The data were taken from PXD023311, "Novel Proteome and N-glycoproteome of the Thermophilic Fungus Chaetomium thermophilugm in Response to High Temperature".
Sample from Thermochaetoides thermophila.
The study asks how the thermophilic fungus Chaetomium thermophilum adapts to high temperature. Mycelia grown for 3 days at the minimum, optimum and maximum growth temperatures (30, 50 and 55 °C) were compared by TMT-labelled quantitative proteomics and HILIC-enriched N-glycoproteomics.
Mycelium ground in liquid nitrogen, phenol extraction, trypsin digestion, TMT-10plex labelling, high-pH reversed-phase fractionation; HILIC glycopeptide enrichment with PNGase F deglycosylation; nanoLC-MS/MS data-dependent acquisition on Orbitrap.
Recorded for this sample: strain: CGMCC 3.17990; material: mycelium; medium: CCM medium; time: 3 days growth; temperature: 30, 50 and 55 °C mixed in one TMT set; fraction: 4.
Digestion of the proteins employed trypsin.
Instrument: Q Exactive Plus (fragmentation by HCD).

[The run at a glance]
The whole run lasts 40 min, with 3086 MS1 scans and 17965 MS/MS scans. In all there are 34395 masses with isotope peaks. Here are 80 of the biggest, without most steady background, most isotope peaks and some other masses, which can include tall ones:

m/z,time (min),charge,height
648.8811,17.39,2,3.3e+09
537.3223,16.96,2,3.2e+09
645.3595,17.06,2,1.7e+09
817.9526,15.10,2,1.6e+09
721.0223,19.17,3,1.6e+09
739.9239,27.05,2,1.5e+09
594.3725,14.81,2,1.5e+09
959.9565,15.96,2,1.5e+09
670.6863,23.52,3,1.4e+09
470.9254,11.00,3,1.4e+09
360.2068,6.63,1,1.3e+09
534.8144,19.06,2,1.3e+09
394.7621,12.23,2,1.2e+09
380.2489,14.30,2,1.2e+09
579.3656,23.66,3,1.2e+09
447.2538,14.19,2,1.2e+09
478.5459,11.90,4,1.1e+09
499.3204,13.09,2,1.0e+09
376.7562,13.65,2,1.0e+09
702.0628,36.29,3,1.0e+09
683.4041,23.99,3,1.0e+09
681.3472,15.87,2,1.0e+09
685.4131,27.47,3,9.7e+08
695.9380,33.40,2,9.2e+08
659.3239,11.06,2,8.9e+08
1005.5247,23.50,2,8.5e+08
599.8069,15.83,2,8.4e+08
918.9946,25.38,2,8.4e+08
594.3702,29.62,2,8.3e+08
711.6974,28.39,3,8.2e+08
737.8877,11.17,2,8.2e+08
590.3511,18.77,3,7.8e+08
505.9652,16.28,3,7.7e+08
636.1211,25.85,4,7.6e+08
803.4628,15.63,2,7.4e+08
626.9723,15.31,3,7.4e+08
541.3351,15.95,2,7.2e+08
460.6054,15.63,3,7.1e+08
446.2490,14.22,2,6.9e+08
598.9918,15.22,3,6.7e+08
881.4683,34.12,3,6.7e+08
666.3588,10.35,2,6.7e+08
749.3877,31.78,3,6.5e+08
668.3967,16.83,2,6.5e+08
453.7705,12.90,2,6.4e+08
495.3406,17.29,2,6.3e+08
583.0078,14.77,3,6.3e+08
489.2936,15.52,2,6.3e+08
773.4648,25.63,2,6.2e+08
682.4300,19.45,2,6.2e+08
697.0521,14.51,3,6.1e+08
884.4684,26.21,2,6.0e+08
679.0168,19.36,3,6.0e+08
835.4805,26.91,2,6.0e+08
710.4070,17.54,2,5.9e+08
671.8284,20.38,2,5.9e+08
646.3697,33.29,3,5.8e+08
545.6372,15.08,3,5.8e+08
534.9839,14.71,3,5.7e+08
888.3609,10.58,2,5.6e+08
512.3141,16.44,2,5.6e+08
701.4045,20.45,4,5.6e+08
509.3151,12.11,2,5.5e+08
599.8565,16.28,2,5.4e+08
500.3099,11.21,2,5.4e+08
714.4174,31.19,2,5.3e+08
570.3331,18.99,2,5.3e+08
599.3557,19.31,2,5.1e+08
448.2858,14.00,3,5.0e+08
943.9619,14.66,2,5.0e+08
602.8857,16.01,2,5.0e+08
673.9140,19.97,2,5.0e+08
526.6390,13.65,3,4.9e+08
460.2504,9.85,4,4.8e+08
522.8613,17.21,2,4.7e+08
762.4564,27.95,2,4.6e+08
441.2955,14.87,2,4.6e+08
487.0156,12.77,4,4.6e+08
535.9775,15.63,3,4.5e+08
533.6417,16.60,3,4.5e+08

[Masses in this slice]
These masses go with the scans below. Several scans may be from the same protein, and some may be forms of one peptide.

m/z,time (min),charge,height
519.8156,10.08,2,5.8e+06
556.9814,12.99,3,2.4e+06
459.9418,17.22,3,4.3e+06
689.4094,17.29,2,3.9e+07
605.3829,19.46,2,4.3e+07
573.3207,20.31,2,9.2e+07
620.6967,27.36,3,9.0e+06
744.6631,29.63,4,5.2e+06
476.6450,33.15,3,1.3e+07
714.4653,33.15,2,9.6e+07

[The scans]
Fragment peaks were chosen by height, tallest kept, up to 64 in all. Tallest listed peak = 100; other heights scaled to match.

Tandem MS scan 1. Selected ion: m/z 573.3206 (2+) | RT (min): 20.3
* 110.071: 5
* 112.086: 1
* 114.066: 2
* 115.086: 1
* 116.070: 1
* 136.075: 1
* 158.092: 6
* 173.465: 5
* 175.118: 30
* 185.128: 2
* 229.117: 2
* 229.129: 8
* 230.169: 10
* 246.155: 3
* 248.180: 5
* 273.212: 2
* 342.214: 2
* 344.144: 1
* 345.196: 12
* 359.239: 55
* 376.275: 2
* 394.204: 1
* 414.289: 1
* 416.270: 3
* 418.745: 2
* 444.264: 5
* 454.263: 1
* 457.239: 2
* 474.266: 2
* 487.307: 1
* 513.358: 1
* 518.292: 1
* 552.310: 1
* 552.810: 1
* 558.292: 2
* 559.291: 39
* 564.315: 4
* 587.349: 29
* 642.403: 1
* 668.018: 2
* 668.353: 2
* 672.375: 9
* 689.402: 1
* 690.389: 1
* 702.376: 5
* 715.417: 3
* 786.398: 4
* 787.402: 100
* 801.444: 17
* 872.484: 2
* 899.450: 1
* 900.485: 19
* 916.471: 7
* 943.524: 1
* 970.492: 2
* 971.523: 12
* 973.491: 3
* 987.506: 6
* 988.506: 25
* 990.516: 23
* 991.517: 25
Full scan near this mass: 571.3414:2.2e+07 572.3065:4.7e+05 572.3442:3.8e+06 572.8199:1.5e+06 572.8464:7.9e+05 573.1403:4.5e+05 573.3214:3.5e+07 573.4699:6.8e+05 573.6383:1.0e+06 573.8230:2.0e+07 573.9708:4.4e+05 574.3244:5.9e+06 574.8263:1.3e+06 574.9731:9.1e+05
Marked peaks: 175.118 [y1 +R]; 246.155 [y2 +A]; 359.239 [y3 +L]; 474.266 [y4 +D]; 587.349 [y5 +L]; 702.376 [y6 +D]; 801.444 [y7 +V]; 345.196 [b1 +[TMT6plex]-D]; 444.264 [b2 +V]; 559.291 [b3 +D]; 672.375 [b4 +L]; 787.402 [b5 +D]; 900.485 [b6 +L]; 971.523 [b7 +A]; 158.092 [y1-NH3]; 229.129 [y2-NH3]; 342.214 [y3-NH3]; 457.239 [y4-NH3]; 416.270 [a2]; 943.524 [a7]; 564.315 [precursor-H2O^2]; 185.128 [int(LA)]; 229.117 [int(DL)]; 344.144 [int(DLD)]; 112.086 [imm R-NH3]; 230.169 [intact tag]
Peptide call: [TMT6plex]-DVDLDLAR
Estimated confidence: firm, 99%

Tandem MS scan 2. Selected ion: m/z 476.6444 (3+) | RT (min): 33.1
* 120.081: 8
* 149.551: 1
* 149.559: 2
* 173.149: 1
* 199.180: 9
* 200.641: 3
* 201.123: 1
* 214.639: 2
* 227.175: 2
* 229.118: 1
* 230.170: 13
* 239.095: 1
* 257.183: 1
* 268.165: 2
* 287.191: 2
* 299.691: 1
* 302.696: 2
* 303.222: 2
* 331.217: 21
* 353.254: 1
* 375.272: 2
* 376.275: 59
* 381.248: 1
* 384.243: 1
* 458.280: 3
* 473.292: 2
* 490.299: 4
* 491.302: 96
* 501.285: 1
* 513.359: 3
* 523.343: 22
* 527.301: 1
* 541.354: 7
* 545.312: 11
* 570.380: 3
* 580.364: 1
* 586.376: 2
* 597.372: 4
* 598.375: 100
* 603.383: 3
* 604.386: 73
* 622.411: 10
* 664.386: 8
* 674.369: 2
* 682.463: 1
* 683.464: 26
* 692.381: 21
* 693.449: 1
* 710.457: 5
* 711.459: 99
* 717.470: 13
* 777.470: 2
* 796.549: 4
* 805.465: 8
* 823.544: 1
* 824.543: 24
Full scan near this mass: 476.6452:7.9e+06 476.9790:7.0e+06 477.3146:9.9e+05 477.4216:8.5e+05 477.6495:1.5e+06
Marked peaks: 376.275 [y1 +K[TMT6plex]]; 491.302 [y2 +D]; 604.386 [y3 +L]; 302.696 [y3^2]; 717.470 [y4 +L]; 331.217 [b1 +[TMT6plex]-T]; 541.354 [b3 +PL]; 598.375 [b4 +G]; 711.459 [b5 +L]; 824.543 [b6 +L]; 473.292 [y2-H2O]; 586.376 [y3-H2O]; 523.343 [b3-H2O]; 580.364 [b4-H2O]; 693.449 [b5-H2O]; 303.222 [a1]; 513.359 [a3]; 570.380 [a4]; 683.464 [a5]; 796.549 [a6]; 199.180 [int(LL-CO)]; 201.123 [int(LD-CO)]; 227.175 [int(LL)]; 229.118 [int(LD)]; 268.165 [int(PLG)]; 381.248 [int(PLGL)]; 230.170 [intact tag]
Peptide call: [TMT6plex]-TPLGLLLDK[TMT6plex]
Estimated confidence: firm, 99%
Likely interfering peptide: [TMT6plex]-IDSFIVFK[TMT6plex] (3+), giving 458.280 [b2]; 545.312 [b3]; 622.411 [y3]; 692.381 [b4]; 805.465 [b5]

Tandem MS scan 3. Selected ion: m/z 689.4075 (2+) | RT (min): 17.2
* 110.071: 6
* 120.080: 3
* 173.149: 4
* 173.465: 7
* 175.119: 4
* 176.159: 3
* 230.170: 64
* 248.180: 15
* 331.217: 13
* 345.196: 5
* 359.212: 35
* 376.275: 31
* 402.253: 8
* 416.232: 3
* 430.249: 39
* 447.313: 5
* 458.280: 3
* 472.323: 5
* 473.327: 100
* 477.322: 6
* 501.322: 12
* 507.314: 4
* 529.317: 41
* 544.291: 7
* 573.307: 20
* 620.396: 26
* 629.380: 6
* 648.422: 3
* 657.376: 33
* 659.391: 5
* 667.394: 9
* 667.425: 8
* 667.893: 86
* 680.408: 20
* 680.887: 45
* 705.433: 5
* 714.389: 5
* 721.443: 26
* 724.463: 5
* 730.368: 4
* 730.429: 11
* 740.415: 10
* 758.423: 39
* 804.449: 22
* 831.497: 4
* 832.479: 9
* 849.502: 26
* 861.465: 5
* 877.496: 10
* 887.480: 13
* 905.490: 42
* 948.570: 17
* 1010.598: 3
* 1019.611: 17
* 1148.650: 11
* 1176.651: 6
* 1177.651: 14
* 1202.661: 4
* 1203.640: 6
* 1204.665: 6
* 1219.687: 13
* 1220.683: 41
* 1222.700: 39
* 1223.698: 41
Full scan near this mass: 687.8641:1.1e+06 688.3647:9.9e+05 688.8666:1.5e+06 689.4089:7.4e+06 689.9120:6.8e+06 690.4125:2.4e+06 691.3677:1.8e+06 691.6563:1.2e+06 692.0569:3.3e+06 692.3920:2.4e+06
Marked peaks: 376.275 [y1 +K[TMT6plex]]; 473.327 [y2 +P]; 620.396 [y3 +F]; 721.443 [y4 +T]; 849.502 [y5 +Q]; 948.570 [y6 +V]; 1019.611 [y7 +A]; 359.212 [b1 +[TMT6plex]-E]; 430.249 [b2 +A]; 529.317 [b3 +V]; 657.376 [b4 +Q]; 758.423 [b5 +T]; 905.490 [b6 +F]; 831.497 [y5-H2O]; 832.479 [y5-NH3]; 740.415 [b5-H2O]; 887.480 [b6-H2O]; 331.217 [a1]; 402.253 [a2]; 501.322 [a3]; 629.380 [a4]; 730.429 [a5]; 877.496 [a6]; 680.408 [precursor-H2O^2]; 120.080 [imm F]; 230.170 [intact tag]
Peptide call: [TMT6plex]-EAVQTFPK[TMT6plex]
Estimated confidence: firm, 99%

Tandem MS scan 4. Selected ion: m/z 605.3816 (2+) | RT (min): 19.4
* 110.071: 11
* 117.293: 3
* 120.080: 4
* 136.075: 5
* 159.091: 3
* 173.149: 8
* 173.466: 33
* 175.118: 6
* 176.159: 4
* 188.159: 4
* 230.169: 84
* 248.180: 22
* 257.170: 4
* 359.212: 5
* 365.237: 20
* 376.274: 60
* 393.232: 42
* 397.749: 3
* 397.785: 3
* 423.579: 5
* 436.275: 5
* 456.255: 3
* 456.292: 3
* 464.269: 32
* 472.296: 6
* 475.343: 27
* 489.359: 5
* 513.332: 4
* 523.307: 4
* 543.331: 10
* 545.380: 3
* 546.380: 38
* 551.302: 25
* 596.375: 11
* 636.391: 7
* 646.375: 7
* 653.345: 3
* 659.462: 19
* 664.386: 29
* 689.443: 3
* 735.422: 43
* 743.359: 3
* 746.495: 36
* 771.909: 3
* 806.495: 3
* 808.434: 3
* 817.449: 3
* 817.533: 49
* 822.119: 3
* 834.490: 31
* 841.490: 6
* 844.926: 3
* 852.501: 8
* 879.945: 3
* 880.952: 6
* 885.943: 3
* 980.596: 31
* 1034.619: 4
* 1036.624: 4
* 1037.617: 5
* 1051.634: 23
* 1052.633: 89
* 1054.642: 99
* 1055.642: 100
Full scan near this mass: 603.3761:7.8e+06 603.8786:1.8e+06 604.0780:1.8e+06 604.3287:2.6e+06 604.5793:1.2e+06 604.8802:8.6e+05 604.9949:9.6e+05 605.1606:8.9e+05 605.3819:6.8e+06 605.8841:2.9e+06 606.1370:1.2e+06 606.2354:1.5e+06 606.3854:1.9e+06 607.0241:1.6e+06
Marked peaks: 376.274 [y1 +K[TMT6plex]]; 475.343 [y2 +V]; 546.380 [y3 +A]; 659.462 [y4 +L]; 746.495 [y5 +S]; 817.533 [y6 +A]; 393.232 [b1 +[TMT6plex]-Y]; 464.269 [b2 +A]; 551.302 [b3 +S]; 664.386 [b4 +L]; 735.422 [b5 +A]; 834.490 [b6 +V]; 646.375 [b4-H2O]; 365.237 [a1]; 436.275 [a2]; 523.307 [a3]; 636.391 [a4]; 806.495 [a6]; 596.375 [precursor-H2O^2]; 136.075 [imm Y]; 230.169 [intact tag]
Peptide call: [TMT6plex]-YASLAVK[TMT6plex]
Estimated confidence: firm, 99%

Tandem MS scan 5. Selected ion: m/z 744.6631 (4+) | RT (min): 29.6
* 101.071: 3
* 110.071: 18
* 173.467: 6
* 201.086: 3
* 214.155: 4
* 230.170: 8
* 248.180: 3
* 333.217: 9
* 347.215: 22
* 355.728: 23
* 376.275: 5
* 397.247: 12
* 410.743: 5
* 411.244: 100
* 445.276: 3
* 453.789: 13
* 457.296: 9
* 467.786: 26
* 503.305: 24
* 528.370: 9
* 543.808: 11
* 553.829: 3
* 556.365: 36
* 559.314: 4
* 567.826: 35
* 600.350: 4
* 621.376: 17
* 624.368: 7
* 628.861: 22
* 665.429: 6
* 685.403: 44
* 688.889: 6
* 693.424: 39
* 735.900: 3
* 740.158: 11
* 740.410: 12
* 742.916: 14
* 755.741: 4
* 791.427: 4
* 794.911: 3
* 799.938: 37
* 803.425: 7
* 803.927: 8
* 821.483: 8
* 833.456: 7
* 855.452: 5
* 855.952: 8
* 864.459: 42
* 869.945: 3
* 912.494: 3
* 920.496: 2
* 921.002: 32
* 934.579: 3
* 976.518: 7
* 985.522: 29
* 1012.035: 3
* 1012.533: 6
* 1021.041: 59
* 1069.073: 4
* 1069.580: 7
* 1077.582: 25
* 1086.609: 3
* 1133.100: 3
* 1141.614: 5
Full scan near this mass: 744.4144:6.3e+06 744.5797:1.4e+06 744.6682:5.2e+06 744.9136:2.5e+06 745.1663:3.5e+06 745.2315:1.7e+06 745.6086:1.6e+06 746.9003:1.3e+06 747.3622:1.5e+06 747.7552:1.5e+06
Marked peaks: 376.275 [y1 +K[TMT6plex]]; 621.376 [y4 +SSA]; 833.456 [y6 +PD]; 1086.609 [y8 +PR]; 543.808 [y8^2]; 600.350 [y9^2 +L]; 628.861 [y10^2 +G]; 685.403 [y11^2 +I]; 742.916 [y12^2 +D]; 799.938 [y13^2 +N]; 864.459 [y14^2 +E]; 921.002 [y15^2 +L]; 985.522 [y16^2 +E]; 1021.041 [y17^2 +A]; 1077.582 [y18^2 +I]; 1141.614 [y19^2 +Q]; 457.296 [b2 +[TMT6plex]-LN]; 556.365 [b3 +V]; 693.424 [b4 +H]; 347.215 [b4^2]; 821.483 [b5 +Q]; 411.244 [b5^2]; 467.786 [b6^2 +I]; 503.305 [b7^2 +A]; 567.826 [b8^2 +E]; 624.368 [b9^2 +L]; 688.889 [b10^2 +E]; 803.425 [b12^2 +ND]; 1069.580 [y8-NH3]; 791.427 [y13-NH3^2]; 855.452 [y14-H2O^2]; 855.952 [y14-NH3^2]; 912.494 [y15-NH3^2]; 976.518 [y16-H2O^2]; 1012.035 [y17-H2O^2]; 1012.533 [y17-NH3^2]; 1069.073 [y18-NH3^2]; 1133.100 [y19-NH3^2]; 559.314 [b8-NH3^2]; 794.911 [b12-NH3^2]; 528.370 [a3]; 665.429 [a4]; 740.158 [precursor-NH3^4]; 201.086 [int(AE)]; 101.071 [imm Q]; 110.071 [imm H]; 230.170 [intact tag]; 740.410 [precursor-NH3^4 iso1]; 803.927 [b12^2 iso1]
Peptide call: [TMT6plex]-LNVHQIAELENDIGLPRPDSSAK[TMT6plex] with an M+1 precursor
Estimated confidence: firm, 99%

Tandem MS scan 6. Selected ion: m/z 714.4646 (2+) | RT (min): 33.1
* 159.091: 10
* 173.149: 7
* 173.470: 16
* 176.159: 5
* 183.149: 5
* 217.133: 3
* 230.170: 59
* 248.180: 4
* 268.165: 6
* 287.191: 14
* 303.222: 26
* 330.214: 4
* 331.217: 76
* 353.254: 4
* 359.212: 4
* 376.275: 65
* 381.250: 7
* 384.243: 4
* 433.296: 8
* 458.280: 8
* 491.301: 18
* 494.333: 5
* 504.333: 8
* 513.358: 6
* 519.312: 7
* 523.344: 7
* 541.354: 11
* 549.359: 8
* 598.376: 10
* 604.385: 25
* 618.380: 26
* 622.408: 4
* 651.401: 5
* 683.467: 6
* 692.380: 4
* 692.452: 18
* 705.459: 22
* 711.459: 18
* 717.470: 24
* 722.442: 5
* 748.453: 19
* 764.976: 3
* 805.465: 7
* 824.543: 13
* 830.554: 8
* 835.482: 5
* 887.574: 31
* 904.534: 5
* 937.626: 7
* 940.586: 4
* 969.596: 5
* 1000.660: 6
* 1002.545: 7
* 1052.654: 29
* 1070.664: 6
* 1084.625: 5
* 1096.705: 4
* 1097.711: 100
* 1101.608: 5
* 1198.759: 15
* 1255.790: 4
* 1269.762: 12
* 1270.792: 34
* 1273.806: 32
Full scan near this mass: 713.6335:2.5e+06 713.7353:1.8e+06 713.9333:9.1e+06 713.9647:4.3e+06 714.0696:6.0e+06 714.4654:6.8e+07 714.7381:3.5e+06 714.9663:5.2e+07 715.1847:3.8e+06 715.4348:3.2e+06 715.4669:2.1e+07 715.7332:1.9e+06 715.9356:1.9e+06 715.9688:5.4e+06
The same neutral mass as scan 2, in a different charge state and at about the same time. Recurring here: scan 2's b3, b4, b5, b6, y1, y2, y3 and y4.
Marked peaks: 376.275 [y1 +K[TMT6plex]]; 491.301 [y2 +D]; 604.385 [y3 +L]; 717.470 [y4 +L]; 830.554 [y5 +L]; 887.574 [y6 +G]; 1000.660 [y7 +L]; 1097.711 [y8 +P]; 549.359 [y8^2]; 331.217 [b1 +[TMT6plex]-T]; 541.354 [b3 +PL]; 598.376 [b4 +G]; 711.459 [b5 +L]; 824.543 [b6 +L]; 937.626 [b7 +L]; 1052.654 [b8 +D]; 523.344 [b3-H2O]; 303.222 [a1]; 513.358 [a3]; 683.467 [a5]; 705.459 [precursor-H2O^2]; 268.165 [int(PLG)]; 381.250 [int(PLGL)]; 494.333 [int(PLGLL)]; 230.170 [intact tag]
Peptide call: [TMT6plex]-TPLGLLLDK[TMT6plex]
Estimated confidence: firm, 99%
Likely interfering peptide: [TMT6plex]-IDSFIVFK[TMT6plex] (2+), giving 458.280 [b2]; 622.408 [y3]; 692.380 [b4]; 805.465 [b5]; 904.534 [b6]; 969.596 [y6]; 1084.625 [y7]

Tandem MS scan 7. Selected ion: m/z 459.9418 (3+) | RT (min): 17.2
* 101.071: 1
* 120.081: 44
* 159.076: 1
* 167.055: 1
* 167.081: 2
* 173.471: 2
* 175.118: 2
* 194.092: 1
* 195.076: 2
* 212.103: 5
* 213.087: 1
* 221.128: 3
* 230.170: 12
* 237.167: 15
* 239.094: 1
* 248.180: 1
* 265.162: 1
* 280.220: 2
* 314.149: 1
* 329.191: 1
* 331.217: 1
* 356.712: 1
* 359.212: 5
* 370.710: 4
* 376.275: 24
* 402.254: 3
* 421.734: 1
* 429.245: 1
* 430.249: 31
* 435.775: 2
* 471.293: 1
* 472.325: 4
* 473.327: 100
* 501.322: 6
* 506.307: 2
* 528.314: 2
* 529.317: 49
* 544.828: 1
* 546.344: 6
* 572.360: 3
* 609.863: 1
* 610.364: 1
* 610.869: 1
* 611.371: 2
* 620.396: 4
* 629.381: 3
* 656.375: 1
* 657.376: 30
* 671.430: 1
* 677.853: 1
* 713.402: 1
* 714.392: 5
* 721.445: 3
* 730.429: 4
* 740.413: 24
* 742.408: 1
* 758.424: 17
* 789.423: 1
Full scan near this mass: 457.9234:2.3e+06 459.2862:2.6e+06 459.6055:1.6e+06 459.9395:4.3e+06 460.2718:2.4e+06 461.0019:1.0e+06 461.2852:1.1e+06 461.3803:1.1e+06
Same neutral mass as scan 3, at another charge and at about the same time. Shared peaks include scan 3's b2, b3, b4, b5, y1, y2, y3 and y4.
Marked peaks: 376.275 [y1 +K[TMT6plex]]; 473.327 [y2 +P]; 237.167 [y2^2]; 620.396 [y3 +F]; 721.445 [y4 +T]; 359.212 [b1 +[TMT6plex]-E]; 430.249 [b2 +A]; 529.317 [b3 +V]; 657.376 [b4 +Q]; 758.424 [b5 +T]; 740.413 [b5-H2O]; 331.217 [a1]; 402.254 [a2]; 501.322 [a3]; 629.381 [a4]; 730.429 [a5]; 101.071 [imm Q]; 120.081 [imm F]; 230.170 [intact tag]
Peptide call: [TMT6plex]-EAVQTFPK[TMT6plex]
Estimated confidence: firm, 99%

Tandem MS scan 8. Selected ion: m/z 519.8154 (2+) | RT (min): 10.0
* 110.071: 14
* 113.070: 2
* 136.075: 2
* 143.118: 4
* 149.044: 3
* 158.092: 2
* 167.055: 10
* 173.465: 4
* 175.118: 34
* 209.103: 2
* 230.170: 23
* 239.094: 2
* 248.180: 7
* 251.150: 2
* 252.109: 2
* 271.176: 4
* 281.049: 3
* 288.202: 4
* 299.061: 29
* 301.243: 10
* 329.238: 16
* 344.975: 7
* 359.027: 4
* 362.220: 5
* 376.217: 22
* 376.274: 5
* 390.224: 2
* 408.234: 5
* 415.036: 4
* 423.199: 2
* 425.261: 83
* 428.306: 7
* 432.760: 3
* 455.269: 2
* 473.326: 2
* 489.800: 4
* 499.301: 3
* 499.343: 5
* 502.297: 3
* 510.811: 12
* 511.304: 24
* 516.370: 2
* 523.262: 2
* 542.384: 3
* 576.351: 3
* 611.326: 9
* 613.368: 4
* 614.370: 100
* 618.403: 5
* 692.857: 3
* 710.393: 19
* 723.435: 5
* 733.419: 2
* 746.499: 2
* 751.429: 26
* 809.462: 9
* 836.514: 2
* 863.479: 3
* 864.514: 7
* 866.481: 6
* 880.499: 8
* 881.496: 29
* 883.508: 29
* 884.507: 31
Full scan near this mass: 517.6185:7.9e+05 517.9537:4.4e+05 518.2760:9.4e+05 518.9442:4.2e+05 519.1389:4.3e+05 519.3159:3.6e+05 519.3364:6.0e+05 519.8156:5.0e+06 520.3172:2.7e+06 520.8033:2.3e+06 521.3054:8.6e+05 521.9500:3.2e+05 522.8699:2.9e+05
Marked peaks: 175.118 [y1 +R]; 288.202 [y2 +I]; 425.261 [y3 +H]; 611.326 [y5 +AD]; 710.393 [y6 +V]; 329.238 [b1 +[TMT6plex]-V]; 428.306 [b2 +V]; 499.343 [b3 +A]; 614.370 [b4 +D]; 751.429 [b5 +H]; 376.217 [b5^2]; 864.514 [b6 +I]; 432.760 [b6^2]; 158.092 [y1-NH3]; 271.176 [y2-NH3]; 408.234 [y3-NH3]; 523.262 [y4-NH3]; 733.419 [b5-H2O]; 301.243 [a1]; 723.435 [a5]; 836.514 [a6]; 510.811 [precursor-H2O^2]; 511.304 [precursor-NH3^2]; 251.150 [int(HI)]; 423.199 [int(VADH)]; 110.071 [imm H]; 230.170 [intact tag]
Peptide call: [TMT6plex]-VVADHIR
Estimated confidence: firm, 99%

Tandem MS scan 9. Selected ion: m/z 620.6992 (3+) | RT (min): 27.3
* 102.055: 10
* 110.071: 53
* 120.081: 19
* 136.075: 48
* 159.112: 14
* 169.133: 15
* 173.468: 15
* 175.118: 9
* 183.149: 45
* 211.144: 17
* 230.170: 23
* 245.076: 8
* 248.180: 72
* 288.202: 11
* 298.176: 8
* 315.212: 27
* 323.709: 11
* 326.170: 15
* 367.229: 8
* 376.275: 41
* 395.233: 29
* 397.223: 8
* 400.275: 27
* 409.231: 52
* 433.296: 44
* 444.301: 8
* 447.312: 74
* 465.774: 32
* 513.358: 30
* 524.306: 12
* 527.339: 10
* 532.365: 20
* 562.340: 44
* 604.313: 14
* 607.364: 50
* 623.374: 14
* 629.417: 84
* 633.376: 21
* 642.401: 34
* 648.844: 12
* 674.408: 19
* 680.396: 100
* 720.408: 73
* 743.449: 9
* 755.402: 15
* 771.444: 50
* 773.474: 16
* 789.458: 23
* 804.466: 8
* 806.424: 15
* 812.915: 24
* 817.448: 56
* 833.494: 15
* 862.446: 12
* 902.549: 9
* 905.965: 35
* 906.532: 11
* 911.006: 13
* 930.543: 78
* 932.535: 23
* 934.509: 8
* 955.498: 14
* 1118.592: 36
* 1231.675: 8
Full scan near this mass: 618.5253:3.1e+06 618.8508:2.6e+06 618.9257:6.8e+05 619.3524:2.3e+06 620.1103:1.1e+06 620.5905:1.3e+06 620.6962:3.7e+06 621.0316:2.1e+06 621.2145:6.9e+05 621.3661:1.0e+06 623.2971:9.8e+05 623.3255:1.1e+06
Marked peaks: 376.275 [y1 +K[TMT6plex]]; 447.312 [y2 +A]; 562.340 [y3 +N[Deamidated]]; 633.376 [y4 +A]; 720.408 [y5 +S]; 833.494 [y6 +I]; 524.306 [b2 +[TMT6plex]-FF]; 623.374 [b3 +V]; 680.396 [b4 +G]; 817.448 [b5 +H]; 409.231 [b5^2]; 930.543 [b6 +L]; 465.774 [b6^2]; 789.458 [a5]; 902.549 [a6]; 298.176 [int(PIS)]; 110.071 [imm H]; 120.081 [imm F]; 230.170 [intact tag]
Peptide call: [TMT6plex]-FFVGHLPISAN[Deamidated]AK[TMT6plex]
Estimated confidence: firm, 99%

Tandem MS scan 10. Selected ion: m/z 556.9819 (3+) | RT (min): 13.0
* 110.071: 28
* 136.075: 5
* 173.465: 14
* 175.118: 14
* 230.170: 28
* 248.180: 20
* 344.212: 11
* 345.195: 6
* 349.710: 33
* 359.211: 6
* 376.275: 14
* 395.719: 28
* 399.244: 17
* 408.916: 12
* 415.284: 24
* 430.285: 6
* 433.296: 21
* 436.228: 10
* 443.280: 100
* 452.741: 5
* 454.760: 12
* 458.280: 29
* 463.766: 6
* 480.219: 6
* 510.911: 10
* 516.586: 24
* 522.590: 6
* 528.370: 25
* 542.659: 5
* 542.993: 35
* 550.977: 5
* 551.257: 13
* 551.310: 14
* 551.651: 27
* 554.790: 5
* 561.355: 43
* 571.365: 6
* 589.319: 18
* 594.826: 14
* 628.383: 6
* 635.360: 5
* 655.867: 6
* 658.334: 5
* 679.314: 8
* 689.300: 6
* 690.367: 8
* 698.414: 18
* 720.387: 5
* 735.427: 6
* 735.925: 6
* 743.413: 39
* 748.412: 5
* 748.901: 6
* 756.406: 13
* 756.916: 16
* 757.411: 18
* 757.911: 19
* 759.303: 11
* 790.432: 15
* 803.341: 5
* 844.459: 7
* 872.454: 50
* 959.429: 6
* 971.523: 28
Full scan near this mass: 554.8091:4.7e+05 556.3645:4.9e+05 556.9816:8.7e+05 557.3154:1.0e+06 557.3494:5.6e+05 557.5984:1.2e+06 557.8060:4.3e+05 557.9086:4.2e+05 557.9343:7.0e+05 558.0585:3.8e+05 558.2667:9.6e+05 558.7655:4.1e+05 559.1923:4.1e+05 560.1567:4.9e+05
Marked peaks: none
Peptide call: no confident match

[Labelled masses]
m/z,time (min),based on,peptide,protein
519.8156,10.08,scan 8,[TMT6plex]-VVADHIR,ALA1
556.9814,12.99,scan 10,unknown,-
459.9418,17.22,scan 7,[TMT6plex]-EAVQTFPK[TMT6plex],ALA1
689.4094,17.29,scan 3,[TMT6plex]-EAVQTFPK[TMT6plex],ALA1
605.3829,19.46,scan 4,[TMT6plex]-YASLAVK[TMT6plex],ALA1
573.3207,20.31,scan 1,[TMT6plex]-DVDLDLAR,ALA1
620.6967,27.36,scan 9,[TMT6plex]-FFVGHLPISAN[Deamidated]AK[TMT6plex],ALA1
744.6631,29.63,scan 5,[TMT6plex]-LNVHQIAELENDIGLPRPDSSAK[TMT6plex] with an M+1 precursor,ALA1
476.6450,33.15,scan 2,[TMT6plex]-TPLGLLLDK[TMT6plex],ALA1
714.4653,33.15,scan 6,[TMT6plex]-TPLGLLLDK[TMT6plex],ALA1

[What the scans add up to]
- Scans 1, 2, 3, 4, 5, 6, 7, 8 and 9: 7 peptides of Alanine--tRNA ligase (ALA1, G0SF58, Chaetomium thermophilum). These scans cover residues 444-450, 544-550, 607-637, 667-675, 811-818 and 995-1007 of its 1105 residues.